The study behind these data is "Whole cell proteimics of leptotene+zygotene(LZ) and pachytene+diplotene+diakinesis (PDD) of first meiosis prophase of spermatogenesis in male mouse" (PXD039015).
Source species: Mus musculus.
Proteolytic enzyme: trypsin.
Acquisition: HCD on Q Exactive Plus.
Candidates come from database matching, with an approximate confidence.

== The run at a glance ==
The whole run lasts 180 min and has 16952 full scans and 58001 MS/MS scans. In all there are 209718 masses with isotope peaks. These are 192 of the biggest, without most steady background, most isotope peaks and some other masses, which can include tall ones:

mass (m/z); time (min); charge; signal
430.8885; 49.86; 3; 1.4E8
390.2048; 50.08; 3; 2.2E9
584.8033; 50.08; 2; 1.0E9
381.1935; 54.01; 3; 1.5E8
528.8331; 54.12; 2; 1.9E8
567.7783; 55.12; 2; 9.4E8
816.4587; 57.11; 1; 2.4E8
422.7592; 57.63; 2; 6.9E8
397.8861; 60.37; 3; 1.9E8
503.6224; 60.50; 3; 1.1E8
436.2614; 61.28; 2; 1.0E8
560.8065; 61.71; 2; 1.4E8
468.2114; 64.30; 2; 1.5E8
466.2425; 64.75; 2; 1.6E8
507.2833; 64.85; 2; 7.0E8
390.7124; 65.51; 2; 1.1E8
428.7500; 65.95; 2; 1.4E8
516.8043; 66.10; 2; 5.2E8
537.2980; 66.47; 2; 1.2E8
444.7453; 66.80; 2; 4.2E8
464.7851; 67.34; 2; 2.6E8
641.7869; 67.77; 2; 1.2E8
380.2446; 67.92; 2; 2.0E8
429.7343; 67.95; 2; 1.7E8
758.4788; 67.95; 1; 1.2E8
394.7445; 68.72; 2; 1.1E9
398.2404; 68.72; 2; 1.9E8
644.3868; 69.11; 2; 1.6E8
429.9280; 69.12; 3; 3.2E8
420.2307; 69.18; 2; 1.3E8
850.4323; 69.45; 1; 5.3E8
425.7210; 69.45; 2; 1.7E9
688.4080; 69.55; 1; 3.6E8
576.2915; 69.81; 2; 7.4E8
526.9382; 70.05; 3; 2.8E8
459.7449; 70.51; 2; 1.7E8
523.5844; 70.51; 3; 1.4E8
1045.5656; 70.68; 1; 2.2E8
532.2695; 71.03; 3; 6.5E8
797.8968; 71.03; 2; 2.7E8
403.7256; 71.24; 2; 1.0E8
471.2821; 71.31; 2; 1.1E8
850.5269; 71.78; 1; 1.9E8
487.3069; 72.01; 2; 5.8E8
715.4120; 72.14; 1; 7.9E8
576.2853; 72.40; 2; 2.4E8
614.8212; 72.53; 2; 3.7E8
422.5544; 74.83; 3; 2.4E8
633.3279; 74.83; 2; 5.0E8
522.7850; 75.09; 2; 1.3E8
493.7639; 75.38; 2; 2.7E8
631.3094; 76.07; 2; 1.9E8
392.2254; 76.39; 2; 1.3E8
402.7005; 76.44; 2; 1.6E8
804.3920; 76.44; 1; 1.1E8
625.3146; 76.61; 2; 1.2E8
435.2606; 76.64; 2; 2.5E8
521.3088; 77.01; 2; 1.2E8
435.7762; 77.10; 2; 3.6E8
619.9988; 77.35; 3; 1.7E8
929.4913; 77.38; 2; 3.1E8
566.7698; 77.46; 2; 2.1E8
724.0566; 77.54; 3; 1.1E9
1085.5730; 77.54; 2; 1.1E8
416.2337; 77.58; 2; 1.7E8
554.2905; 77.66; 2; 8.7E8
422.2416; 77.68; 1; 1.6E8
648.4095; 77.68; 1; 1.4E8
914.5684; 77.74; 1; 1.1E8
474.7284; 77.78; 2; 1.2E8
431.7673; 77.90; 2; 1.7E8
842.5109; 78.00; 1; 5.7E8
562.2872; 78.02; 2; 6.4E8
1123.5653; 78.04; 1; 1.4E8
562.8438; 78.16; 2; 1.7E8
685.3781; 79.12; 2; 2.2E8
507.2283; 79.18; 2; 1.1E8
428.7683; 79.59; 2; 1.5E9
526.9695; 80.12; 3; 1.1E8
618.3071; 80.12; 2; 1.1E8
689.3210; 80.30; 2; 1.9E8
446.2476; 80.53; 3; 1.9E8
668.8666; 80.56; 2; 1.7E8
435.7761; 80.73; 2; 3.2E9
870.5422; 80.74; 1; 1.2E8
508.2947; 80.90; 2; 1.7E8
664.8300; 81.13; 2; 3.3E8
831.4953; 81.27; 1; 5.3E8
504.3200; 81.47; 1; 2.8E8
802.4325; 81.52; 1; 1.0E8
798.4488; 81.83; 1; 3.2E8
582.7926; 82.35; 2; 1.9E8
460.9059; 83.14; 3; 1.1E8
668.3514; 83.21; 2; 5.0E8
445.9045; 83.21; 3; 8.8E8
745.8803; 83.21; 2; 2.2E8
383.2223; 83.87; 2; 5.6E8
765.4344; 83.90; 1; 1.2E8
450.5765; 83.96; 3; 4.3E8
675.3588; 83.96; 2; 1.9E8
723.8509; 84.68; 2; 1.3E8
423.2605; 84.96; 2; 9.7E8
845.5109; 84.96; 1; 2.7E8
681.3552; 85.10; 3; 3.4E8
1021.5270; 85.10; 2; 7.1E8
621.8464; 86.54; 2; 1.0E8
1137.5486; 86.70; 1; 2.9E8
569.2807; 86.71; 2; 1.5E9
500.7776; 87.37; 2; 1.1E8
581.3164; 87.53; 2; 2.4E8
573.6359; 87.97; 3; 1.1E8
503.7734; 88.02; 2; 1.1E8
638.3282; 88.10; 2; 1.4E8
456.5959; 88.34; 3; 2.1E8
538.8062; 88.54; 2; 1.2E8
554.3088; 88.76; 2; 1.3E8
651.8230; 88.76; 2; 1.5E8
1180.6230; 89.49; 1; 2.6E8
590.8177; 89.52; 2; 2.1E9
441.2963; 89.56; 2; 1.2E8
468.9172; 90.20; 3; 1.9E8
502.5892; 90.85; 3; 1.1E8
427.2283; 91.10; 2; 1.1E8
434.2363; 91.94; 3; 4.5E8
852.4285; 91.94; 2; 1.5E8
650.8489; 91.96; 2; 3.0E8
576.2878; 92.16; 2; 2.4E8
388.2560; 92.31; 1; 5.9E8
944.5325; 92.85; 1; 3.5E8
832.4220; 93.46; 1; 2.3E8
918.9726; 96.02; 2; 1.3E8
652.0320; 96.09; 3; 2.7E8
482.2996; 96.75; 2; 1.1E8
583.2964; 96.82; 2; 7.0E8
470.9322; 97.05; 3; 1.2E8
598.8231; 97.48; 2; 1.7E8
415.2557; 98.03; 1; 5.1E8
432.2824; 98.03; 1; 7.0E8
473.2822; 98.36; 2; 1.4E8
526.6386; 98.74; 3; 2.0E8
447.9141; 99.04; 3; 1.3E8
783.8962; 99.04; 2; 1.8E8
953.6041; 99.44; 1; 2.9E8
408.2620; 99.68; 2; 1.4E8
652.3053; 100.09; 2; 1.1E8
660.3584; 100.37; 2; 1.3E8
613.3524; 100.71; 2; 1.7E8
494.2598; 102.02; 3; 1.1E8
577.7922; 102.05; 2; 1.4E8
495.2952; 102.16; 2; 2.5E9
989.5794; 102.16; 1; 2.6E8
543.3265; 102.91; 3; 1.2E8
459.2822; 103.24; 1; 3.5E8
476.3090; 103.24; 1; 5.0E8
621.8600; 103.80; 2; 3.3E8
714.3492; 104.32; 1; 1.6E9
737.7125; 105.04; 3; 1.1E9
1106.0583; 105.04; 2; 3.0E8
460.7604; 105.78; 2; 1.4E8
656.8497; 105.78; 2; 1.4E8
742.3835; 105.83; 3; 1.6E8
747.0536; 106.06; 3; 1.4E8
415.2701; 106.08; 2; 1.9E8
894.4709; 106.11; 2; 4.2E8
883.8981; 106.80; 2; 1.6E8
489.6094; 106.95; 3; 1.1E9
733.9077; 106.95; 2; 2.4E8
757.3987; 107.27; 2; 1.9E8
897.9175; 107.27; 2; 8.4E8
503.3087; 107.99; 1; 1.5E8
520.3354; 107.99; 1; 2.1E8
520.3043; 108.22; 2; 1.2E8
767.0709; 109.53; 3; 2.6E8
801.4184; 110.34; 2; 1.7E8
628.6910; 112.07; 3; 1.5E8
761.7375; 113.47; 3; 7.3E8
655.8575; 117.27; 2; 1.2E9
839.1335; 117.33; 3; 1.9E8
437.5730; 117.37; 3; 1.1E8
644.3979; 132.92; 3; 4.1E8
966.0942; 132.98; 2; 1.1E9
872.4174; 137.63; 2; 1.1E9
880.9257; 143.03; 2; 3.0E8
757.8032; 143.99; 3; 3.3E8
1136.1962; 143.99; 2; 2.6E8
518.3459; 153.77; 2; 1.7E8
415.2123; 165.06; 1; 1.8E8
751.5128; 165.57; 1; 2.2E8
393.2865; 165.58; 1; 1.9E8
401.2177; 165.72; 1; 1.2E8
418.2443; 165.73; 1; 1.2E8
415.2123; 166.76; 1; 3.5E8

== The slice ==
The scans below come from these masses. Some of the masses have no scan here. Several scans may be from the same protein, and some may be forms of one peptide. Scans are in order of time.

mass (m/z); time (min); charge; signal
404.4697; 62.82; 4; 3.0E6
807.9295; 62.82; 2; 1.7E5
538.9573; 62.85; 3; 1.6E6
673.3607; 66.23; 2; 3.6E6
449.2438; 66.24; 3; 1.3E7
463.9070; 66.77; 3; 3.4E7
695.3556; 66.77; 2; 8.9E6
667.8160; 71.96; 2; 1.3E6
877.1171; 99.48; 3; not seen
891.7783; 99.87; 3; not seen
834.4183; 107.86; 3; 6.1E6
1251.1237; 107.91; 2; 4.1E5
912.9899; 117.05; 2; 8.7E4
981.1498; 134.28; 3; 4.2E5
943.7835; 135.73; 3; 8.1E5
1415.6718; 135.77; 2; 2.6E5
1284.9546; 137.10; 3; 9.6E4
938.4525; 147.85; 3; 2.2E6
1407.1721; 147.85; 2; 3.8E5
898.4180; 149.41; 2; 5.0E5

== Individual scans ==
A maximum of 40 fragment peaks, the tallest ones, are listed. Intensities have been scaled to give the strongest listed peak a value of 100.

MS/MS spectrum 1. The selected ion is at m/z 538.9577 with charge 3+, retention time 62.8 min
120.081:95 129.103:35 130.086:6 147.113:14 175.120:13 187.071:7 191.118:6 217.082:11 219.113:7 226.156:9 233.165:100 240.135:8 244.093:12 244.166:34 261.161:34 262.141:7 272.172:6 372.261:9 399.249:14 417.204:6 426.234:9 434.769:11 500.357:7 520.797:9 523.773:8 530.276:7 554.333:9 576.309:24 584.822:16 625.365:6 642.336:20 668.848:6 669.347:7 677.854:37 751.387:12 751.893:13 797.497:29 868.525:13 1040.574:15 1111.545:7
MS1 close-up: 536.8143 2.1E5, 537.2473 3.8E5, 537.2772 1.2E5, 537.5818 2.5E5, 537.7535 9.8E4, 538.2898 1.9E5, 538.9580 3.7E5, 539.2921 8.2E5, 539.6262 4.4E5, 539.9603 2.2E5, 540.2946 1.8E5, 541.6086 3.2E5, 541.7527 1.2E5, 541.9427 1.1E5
Matches:
- LFADQGDAPAEKKPK (confidence 99%)
Source protein: Scm polycomb group protein like 2 (Scml2, B1AVB5)
Fragment matches:
Imm-F	120.08
y1-H2O	129.10
y1-NH3	130.09
y1	147.11
int. AD	187.07
int. FA-CO	191.12
int. FA	219.11
y2-H2O	226.16
a2	233.17
int. APA	240.14
int. DQ	244.09
y2	244.17
b2	261.16
y3	372.26
y7++	399.25
int. PAEK	426.23
y8++	434.77
y4	500.36
y10++	520.80
int. PAEKK	554.33
y11-NH3++	576.31
y11++	584.82
y12++	642.34
y13-H2O++	668.85
y13-NH3++	669.35
y13++	677.85
y14++	751.39
y14++ 13C	751.89
y7	797.50
y8	868.53
y10	1040.57

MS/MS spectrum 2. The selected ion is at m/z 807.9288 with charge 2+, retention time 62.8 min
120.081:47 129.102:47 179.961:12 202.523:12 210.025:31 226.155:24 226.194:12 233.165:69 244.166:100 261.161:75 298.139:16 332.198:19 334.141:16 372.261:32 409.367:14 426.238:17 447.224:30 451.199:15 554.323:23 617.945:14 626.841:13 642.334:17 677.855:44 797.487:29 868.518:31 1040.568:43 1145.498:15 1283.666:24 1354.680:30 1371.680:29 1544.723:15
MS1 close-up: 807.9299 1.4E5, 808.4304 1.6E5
Same neutral mass as scan 1, at another charge and at about the same time. Shared peaks include that scan's b2, y2, y3, y7, y8, y10, y12++ and y13++.
Matches:
- LFADQGDAPAEKKPK (confidence 99%)
Source protein: Scm polycomb group protein like 2 (Scml2, B1AVB5)
Fragment matches:
Imm-F	120.08
y1-H2O	129.10
y2-H2O	226.16
a2	233.17
y2	244.17
b2	261.16
int. PAE	298.14
b3	332.20
int. FAD	334.14
y3	372.26
int. PAEK	426.24
b4	447.22
y12++	642.33
y13++	677.86
y7	797.49
y8	868.52
y10	1040.57
y12	1283.67
y13	1354.68
b13	1371.68

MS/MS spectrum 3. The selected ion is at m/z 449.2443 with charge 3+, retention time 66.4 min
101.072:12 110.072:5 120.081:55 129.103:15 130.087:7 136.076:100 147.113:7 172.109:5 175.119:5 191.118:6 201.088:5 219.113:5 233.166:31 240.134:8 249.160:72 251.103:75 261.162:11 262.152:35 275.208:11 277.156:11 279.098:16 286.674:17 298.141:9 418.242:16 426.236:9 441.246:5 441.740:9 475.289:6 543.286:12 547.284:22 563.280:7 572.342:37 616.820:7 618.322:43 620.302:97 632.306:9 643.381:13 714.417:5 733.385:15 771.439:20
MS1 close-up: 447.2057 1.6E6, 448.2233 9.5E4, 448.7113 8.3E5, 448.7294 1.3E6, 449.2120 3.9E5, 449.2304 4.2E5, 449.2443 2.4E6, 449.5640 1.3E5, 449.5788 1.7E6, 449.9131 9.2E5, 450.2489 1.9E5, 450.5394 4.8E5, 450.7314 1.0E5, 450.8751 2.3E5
Matches:
- LFADQGAAPAEKK (confidence 99%)
Source protein: Scm polycomb group protein like 2 (Scml2, B1AVB5)
Fragment matches:
Imm-Q	101.07
Imm-F	120.08
y1-H2O	129.10
y1-NH3	130.09
y1	147.11
a2	233.17
int. AAP	240.13
b2	261.16
y2	275.21
y5++	286.67
int. PAE	298.14
int. PAEK	426.24
y9-H2O++	441.25
y9-NH3++	441.74
y4	475.29
y11++	543.29
y5	572.34
y12++	616.82
b6	632.31
y6	643.38
y7	714.42
y8	771.44

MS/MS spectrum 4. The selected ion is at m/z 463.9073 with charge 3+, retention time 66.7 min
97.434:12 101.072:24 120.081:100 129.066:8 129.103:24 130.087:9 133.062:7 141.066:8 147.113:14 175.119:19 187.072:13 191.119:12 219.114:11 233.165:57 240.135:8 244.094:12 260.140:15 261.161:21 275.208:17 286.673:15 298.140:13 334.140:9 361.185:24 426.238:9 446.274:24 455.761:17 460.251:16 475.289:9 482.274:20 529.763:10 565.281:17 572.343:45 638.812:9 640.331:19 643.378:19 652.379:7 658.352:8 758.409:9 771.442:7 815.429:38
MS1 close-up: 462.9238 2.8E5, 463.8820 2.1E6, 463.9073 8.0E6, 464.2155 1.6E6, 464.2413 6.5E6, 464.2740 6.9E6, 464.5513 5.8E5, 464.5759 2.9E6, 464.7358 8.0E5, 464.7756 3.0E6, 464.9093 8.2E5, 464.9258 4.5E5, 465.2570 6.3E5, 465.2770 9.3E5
Relative to scan 2, the neutral mass is about 225.14 Da lighter. Recurring here: that scan's b2. Shifted by that mass, divided by the ion's charge: that scan's y3 to 147.11 (y1 here), y7 to 572.34 (y5 here), y8 to 643.38 (y6 here), y10 to 815.43 (y8 here), y12++ to 529.76 (y10++ here).
Matches:
- LFADQGDAPAEKK (confidence 99%)
Source protein: Scm polycomb group protein like 2 (Scml2, B1AVB5)
Fragment matches:
Imm-Q	101.07
Imm-F	120.08
y1-H2O	129.10
y1-NH3	130.09
y1	147.11
int. AD	187.07
int. FA-CO	191.12
int. FA	219.11
a2	233.17
int. APA	240.14
int. DQ	244.09
b2	261.16
y2	275.21
y5++	286.67
int. PAE	298.14
int. FAD	334.14
int. PAEK	426.24
y4	475.29
y10++	529.76
y11++	565.28
y5	572.34
y12++	638.81
y6	643.38
y7	758.41
y8	815.43
Probably co-isolated: RLPDGLTR, 2+, precursor 464.28. Ions: y1 175.12, y4 446.27, b4 482.27, b6 652.38, y6 658.35, y7 771.44

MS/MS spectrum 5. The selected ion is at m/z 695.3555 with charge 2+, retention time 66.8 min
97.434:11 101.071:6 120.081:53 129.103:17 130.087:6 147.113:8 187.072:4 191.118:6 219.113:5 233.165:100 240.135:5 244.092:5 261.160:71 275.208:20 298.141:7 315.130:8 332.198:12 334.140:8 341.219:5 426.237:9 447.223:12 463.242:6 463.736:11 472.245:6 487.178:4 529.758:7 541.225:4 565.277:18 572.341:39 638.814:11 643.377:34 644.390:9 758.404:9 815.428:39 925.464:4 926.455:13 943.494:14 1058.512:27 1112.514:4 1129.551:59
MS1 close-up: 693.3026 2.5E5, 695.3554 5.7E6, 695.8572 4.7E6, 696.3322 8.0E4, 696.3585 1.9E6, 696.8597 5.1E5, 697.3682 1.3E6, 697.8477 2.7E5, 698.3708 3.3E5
The same neutral mass as scan 4, in a different charge state and at about the same time. Recurring here: that scan's y2, y5, y6, y7, y8, y10++, y11++ and y12++.
Matches:
- LFADQGDAPAEKK (confidence 99%)
Source protein: Scm polycomb group protein like 2 (Scml2, B1AVB5)
Fragment matches:
Imm-Q	101.07
Imm-F	120.08
y1-H2O	129.10
y1-NH3	130.09
y1	147.11
int. AD	187.07
int. FA-CO	191.12
int. FA	219.11
a2	233.17
int. APA	240.14
int. DQ	244.09
b2	261.16
y2	275.21
int. PAE	298.14
int. ADQ	315.13
b3	332.20
int. FAD	334.14
int. PAEK	426.24
b4	447.22
y9-H2O++	463.24
y9-NH3++	463.74
y9++	472.25
y10++	529.76
y11++	565.28
y5	572.34
y12++	638.81
y6	643.38
y7	758.40
y8	815.43
y9-NH3	926.46
y9	943.49
y10	1058.51
y11-NH3	1112.51
y11	1129.55

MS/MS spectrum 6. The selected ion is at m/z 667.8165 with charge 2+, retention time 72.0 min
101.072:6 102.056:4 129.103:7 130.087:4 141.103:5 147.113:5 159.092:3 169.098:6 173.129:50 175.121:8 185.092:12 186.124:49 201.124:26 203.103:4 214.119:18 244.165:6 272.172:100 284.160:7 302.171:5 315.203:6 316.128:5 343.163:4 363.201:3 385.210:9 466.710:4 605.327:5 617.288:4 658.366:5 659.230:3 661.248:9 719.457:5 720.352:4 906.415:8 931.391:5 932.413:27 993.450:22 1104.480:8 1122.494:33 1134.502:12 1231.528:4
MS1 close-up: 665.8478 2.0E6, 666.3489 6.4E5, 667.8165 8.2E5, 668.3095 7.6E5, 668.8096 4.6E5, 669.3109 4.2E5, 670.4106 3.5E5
Matches:
- TVTTPW[Dioxidation]TEDPR (confidence 85%)
- anything else (confidence 15%)
Source protein: Scm polycomb group protein like 2 (Scml2, B1AVB5)
Fragment matches:
Imm-E	102.06
Imm-W	159.09
a2	173.13
y1	175.12
int. TT-H2O	185.09
b2	201.12
int. TT	203.10
y2	272.17
b3-H2O	284.16
b3	302.17
int. PW[Dioxidation]	316.13
b4-H2O	385.21
y7++	466.71
y5	617.29
int. PW[Dioxidation]TED	661.25
y7	932.41
y9	1134.50

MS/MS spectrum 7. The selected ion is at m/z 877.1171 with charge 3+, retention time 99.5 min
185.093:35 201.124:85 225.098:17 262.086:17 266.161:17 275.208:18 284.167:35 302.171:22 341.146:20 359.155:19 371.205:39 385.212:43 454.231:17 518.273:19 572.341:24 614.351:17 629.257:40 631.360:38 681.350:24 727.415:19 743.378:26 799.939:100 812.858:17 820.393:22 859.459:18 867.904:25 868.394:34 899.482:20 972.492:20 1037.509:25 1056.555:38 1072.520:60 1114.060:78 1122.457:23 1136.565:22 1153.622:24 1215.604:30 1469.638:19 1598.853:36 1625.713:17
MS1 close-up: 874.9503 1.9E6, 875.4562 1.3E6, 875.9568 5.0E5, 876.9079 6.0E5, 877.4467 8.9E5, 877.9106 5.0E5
Compared with scan 6, the neutral mass is about 1294.71 Da heavier. The peaks in common include that scan's b2 and b3. Shifted by that mass, divided by the ion's charge: that scan's y7++ to 1114.06 (y20++ here).
Matches:
- TVTTPWTEDPRLFADQGAAPAEKK (confidence 90%)
Source protein: Scm polycomb group protein like 2 (Scml2, B1AVB5)
Fragment matches:
b2	201.12
y2	275.21
b3	302.17
b4-H2O	385.21
y5	572.34
int. PWTED	629.26
y15++	799.94
y18++	972.49
y20++	1114.06
y12-NH3	1215.60
y15	1598.85

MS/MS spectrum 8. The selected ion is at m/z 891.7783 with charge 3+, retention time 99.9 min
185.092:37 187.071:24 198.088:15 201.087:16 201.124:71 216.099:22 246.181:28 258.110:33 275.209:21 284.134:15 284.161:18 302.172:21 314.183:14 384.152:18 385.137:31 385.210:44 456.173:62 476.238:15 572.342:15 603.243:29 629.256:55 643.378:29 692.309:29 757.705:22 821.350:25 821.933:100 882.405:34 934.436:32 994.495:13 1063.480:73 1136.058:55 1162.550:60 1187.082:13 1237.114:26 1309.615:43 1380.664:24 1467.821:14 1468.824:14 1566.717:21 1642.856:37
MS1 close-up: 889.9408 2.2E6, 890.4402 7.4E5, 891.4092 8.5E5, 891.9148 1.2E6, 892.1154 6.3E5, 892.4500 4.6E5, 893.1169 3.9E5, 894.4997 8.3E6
Against scan 4, the neutral mass is about 1283.61 Da heavier. Recurring here: that scan's y2, y5 and y6.
Matches:
- TVTTPWTEDPRLFADQGDAPAEKK (confidence 90%)
Source protein: Scm polycomb group protein like 2 (Scml2, B1AVB5)
Fragment matches:
b2	201.12
y2	275.21
b3-H2O	284.16
b3	302.17
b4-H2O	385.21
y5	572.34
int. PWTED	629.26
y6	643.38
y15++	821.93
y18++	994.50
y20++	1136.06
y22++	1237.11
y15	1642.86
Probably co-isolated: QSGEAFVELESEDDVK, 2+, precursor 891.41. Ions: b2 216.10, y2 246.18, y4 476.24, y6 692.31, y7 821.35, y8 934.44, y9 1063.48, y10 1162.55, y11 1309.62, y12 1380.66, y14 1566.72

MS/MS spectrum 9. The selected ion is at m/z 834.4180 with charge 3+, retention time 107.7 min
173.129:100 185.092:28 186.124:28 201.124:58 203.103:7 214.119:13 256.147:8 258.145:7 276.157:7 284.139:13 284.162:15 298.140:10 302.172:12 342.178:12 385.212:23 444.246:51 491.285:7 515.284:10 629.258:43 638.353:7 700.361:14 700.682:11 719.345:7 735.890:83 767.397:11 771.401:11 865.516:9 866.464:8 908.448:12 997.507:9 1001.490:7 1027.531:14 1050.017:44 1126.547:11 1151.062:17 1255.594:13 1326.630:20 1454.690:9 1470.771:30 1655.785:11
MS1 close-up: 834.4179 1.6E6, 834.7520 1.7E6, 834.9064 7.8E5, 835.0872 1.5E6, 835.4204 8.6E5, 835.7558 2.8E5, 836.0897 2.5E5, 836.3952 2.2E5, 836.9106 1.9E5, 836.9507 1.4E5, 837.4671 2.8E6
Compared with scan 7, this peptide measures about 128.10 Da lighter. The peaks in common include scan 7's b2 and b3. Shifted by that mass, divided by the ion's charge: that scan's y5 to 444.25 (y4 here), y15 to 1470.77 (y14 here), y15++ to 735.89 (y14++ here), y18++ to 908.45 (y17++ here), y20++ to 1050.02 (y19++ here).
Matches:
- TVTTPWTEDPRLFADQGAAPAEK (confidence 90%)
Source protein: Scm polycomb group protein like 2 (Scml2, B1AVB5)
Fragment matches:
a2	173.13
int. TT-H2O	185.09
b2	201.12
int. TT	203.10
int. PW-CO	256.15
y5++	258.15
y2	276.16
int. PW	284.14
b3-H2O	284.16
int. PAE	298.14
b3	302.17
b4-H2O	385.21
y4	444.25
y5	515.28
int. PWTED	629.26
y14++	735.89
y8	771.40
y17++	908.45
y18++	1001.49
y19++	1050.02
y21++	1151.06
y14	1470.77

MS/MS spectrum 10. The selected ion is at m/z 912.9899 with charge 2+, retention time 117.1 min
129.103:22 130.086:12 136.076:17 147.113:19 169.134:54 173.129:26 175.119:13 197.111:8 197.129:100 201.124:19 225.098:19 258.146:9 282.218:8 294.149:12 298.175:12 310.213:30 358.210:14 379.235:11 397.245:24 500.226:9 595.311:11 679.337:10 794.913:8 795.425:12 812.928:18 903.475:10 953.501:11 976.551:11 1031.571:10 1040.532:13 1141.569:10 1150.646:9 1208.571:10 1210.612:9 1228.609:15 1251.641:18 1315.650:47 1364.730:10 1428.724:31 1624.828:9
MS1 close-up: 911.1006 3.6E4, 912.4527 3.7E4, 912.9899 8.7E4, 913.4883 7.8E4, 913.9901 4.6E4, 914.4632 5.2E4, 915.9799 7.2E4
Matches:
- SIPVISSTSSASLSTLM[Oxidation]K (confidence 99%)
Source protein: Scm polycomb group protein like 2 (Scml2, B1AVB5)
Fragment matches:
y1-H2O	129.10
y1-NH3	130.09
y1	147.11
int. PV-CO	169.13
a2	173.13
int. PV	197.13
b2	201.12
y2	294.15
b3	298.18
int. IPV	310.21
b4-H2O	379.24
b4	397.25
y5	595.31
y7	795.43
y16++	812.93
y9	953.50
y10	1040.53
y11	1141.57
y12-H2O	1210.61
y12	1228.61
y13-CH4SO	1251.64
y13	1315.65
y14-CH4SO	1364.73
y14	1428.72
y16	1624.83

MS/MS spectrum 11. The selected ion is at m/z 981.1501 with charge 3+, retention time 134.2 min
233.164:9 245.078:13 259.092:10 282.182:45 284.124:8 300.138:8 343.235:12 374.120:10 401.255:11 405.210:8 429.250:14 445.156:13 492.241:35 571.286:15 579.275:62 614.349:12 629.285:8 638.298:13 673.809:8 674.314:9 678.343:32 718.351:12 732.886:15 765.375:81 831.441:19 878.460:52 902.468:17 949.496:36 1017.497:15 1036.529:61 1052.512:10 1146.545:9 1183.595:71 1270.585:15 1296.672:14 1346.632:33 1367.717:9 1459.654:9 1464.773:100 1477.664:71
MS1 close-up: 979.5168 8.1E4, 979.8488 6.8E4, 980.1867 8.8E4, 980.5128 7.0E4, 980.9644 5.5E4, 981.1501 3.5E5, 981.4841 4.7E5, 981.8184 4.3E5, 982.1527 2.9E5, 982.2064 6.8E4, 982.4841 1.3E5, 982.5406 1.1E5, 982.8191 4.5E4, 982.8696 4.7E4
Matches:
- KDQAQFLADEEAMPALFSALSVSSTER (confidence 99%)
Source protein: Scm polycomb group protein like 2 (Scml2, B1AVB5)
Fragment matches:
int. DE	245.08
int. EE	259.09
int. PAL	282.18
int. AMP	300.14
int. DEE	374.12
y3	405.21
int. PALF	429.25
int. ADEE	445.16
y4	492.24
b5	571.29
y5	579.28
b11-H2O++	629.29
b11++	638.30
b12++	673.81
b12++ 13C	674.31
y6	678.34
b6	718.35
y14++	732.89
y7	765.38
b7	831.44
y8	878.46
b8	902.47
y9	949.50
b9	1017.50
y10	1036.53
b10	1146.55
y11	1183.60
y12	1296.67
b12	1346.63
y13	1367.72
b13-H2O	1459.65
y14	1464.77
b13	1477.66

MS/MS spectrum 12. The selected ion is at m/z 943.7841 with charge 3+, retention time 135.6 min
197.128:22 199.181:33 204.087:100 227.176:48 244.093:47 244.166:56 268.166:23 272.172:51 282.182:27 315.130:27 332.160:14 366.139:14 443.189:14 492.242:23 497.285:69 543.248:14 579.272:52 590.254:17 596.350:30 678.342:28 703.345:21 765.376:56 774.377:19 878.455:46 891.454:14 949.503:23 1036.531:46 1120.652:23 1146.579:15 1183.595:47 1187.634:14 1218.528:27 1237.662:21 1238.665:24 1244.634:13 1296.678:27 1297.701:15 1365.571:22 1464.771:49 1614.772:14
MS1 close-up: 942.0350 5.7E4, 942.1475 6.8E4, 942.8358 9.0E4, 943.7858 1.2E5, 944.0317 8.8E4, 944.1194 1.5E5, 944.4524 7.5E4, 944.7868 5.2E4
Relative to scan 11, this peptide measures about 112.10 Da lighter. Recurring here: scan 11's y6, y7, y8, y9, y10, y11, y12 and y14. Moved by the same mass: that scan's b13 to 1365.57 (b12 here).
Matches:
- DQAQFLADEEAM[Oxidation]PALFSALSVSSTER (confidence 99%)
Source protein: Scm polycomb group protein like 2 (Scml2, B1AVB5)
Fragment matches:
b2	244.09
int. PAL	282.18
b3	315.13
b4	443.19
y4	492.24
y5	579.27
b5	590.25
y6	678.34
b6	703.35
y7	765.38
b7	774.38
y8	878.46
y9	949.50
y10	1036.53
y11	1183.60
b11	1218.53
y12	1296.68
b12	1365.57
y14	1464.77

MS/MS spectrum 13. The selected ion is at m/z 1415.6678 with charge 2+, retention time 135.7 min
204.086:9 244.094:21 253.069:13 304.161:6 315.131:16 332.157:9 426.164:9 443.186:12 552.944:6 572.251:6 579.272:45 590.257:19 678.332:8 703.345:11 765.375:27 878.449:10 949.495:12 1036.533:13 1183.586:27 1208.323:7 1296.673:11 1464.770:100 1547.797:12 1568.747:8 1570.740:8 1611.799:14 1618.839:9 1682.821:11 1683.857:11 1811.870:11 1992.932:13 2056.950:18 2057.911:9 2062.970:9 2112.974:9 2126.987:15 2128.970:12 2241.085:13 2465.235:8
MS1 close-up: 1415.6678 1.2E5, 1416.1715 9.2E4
Matches:
- DQAQFLADEEAM[Oxidation]PALFSALSVSSTER with an M+1 precursor (confidence 99%)
Source protein: Scm polycomb group protein like 2 (Scml2, B1AVB5)
Fragment matches:
b2	244.09
y2	304.16
b3	315.13
b4-NH3	426.16
b4	443.19
b5-H2O	572.25
y5	579.27
b5	590.26
y6	678.33
b6	703.35
y7	765.38
y8	878.45
y9	949.50
y10	1036.53
y11	1183.59
y12	1296.67
y14	1464.77
y15-CH4SO	1547.80
y15	1611.80
y16-CH4SO	1618.84
y16	1682.82
y17	1811.87
y20	2126.99

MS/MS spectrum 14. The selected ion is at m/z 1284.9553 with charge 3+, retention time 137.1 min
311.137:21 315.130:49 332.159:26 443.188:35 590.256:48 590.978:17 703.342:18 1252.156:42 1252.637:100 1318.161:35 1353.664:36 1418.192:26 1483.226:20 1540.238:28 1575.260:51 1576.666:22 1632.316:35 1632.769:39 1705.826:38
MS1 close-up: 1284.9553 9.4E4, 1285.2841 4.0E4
Matches:
- DQAQFLADEEAMPALFSALSVSSTERTPPSSSEQ[Deamidated]PK (confidence 45%)
- anything else (confidence 55%)
Source protein: Scm polycomb group protein like 2 (Scml2, B1AVB5), if the peptide is right
Fragment matches:
b3	315.13
b4	443.19
b5	590.26
b6	703.34
y24++	1252.64
y25++	1318.16
y26++	1353.66
y27++	1418.19
y29++	1540.24
y31++	1632.32
b31++	1632.77
y32++	1705.83

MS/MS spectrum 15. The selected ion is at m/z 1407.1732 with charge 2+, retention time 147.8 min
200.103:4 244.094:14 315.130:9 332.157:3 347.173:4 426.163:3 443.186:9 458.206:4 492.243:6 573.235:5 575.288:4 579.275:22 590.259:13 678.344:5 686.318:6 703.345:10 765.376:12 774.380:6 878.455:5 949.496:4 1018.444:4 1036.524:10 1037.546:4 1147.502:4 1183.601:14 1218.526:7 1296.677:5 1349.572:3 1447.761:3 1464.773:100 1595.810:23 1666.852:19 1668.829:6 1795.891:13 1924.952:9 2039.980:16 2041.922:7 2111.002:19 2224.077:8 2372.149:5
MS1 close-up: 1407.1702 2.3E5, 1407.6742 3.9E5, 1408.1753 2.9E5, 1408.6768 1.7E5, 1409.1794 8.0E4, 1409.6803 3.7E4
Against scan 12, this peptide measures about 16.00 Da lighter. Recurring here: scan 12's y6, y7, y8, y9, y10, y11, y12 and y14. Shifted by that mass: scan 12's b12 to 1349.57.
Matches:
- DQAQFLADEEAMPALFSALSVSSTER (confidence 99%)
Source protein: Scm polycomb group protein like 2 (Scml2, B1AVB5)
Fragment matches:
int. QA	200.10
b2	244.09
b3	315.13
int. AQF	347.17
b4-NH3	426.16
b4	443.19
y4	492.24
b5-NH3	573.24
y5	579.28
b5	590.26
y6	678.34
b6-NH3	686.32
b6	703.35
y7	765.38
b7	774.38
y8	878.46
y9	949.50
b9	1018.44
y10	1036.52
b10	1147.50
y11	1183.60
b11	1218.53
y12	1296.68
b12	1349.57
y14-NH3	1447.76
y14	1464.77
y15	1595.81
y16	1666.85
y17	1795.89
y18	1924.95
y19	2039.98
y20	2111.00
y21	2224.08

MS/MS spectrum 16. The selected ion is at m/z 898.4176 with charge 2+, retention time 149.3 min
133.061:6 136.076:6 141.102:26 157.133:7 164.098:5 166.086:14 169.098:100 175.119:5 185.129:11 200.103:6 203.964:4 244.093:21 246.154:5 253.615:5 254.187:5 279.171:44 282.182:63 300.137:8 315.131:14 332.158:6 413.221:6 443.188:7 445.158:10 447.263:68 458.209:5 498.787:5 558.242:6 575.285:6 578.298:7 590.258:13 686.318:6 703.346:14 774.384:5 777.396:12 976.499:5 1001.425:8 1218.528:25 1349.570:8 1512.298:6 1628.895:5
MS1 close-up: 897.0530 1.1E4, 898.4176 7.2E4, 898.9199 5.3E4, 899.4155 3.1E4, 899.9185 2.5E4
Against scan 15, the neutral mass is about 1017.51 Da lighter. The peaks in common include that scan's b2, b3, b4, b5, b6, b7, b11 and b12. Shifted by that mass: scan 15's y11 to 166.09 (y1 here), y12 to 279.17 (y2 here), y14 to 447.26 (y4 here), y15 to 578.30 (y5 here).
Matches:
- DQAQFLADEEAMPALF (confidence 99%)
Source protein: Scm polycomb group protein like 2 (Scml2, B1AVB5)
Fragment matches:
int. PA-CO	141.10
int. LA-CO	157.13
y1	166.09
int. PA	169.10
int. LA	185.13
int. QA	200.10
b2	244.09
y2	279.17
int. PAL	282.18
int. AMP	300.14
b3	315.13
int. MPAL	413.22
b4	443.19
int. ADEE	445.16
y4	447.26
y5	578.30
b5	590.26
b6-NH3	686.32
b6	703.35
b7	774.38
b9-NH3	1001.43
b11	1218.53
b12	1349.57

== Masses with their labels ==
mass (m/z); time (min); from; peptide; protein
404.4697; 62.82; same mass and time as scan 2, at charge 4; LFADQGDAPAEKKPK; Scml2
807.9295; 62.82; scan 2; LFADQGDAPAEKKPK; Scml2
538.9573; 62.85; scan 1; LFADQGDAPAEKKPK; Scml2
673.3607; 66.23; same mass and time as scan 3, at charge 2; LFADQGAAPAEKK; Scml2
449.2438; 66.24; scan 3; LFADQGAAPAEKK; Scml2
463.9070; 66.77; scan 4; LFADQGDAPAEKK; Scml2
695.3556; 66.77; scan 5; LFADQGDAPAEKK; Scml2
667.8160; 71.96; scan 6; TVTTPW[Dioxidation]TEDPR; Scml2
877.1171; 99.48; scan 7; TVTTPWTEDPRLFADQGAAPAEKK; Scml2
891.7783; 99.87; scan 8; TVTTPWTEDPRLFADQGDAPAEKK; Scml2
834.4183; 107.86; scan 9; TVTTPWTEDPRLFADQGAAPAEK; Scml2
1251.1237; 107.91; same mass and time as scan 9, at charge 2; TVTTPWTEDPRLFADQGAAPAEK; Scml2
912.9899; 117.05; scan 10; SIPVISSTSSASLSTLM[Oxidation]K; Scml2
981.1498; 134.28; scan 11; KDQAQFLADEEAMPALFSALSVSSTER; Scml2
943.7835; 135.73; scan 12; DQAQFLADEEAM[Oxidation]PALFSALSVSSTER; Scml2
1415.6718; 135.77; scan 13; DQAQFLADEEAM[Oxidation]PALFSALSVSSTER with an M+1 precursor; Scml2
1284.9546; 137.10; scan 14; DQAQFLADEEAMPALFSALSVSSTERTPPSSSEQ[Deamidated]PK (only a guess); Scml2, if the peptide is right
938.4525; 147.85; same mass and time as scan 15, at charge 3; DQAQFLADEEAMPALFSALSVSSTER; Scml2
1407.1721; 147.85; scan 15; DQAQFLADEEAMPALFSALSVSSTER; Scml2
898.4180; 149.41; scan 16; DQAQFLADEEAMPALF; Scml2

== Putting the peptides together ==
- Scans 1, 2, 3, 4, 5, 6, 7, 8, 9, 10, 11, 12, 13, 15 and 16: 11 peptides of Scm polycomb group protein like 2 (Scml2, B1AVB5). These scans cover residues 363-386, 419-442, 570-584, 593-619 and 702-719 of its 905 residues. Scan 14 may belong here too.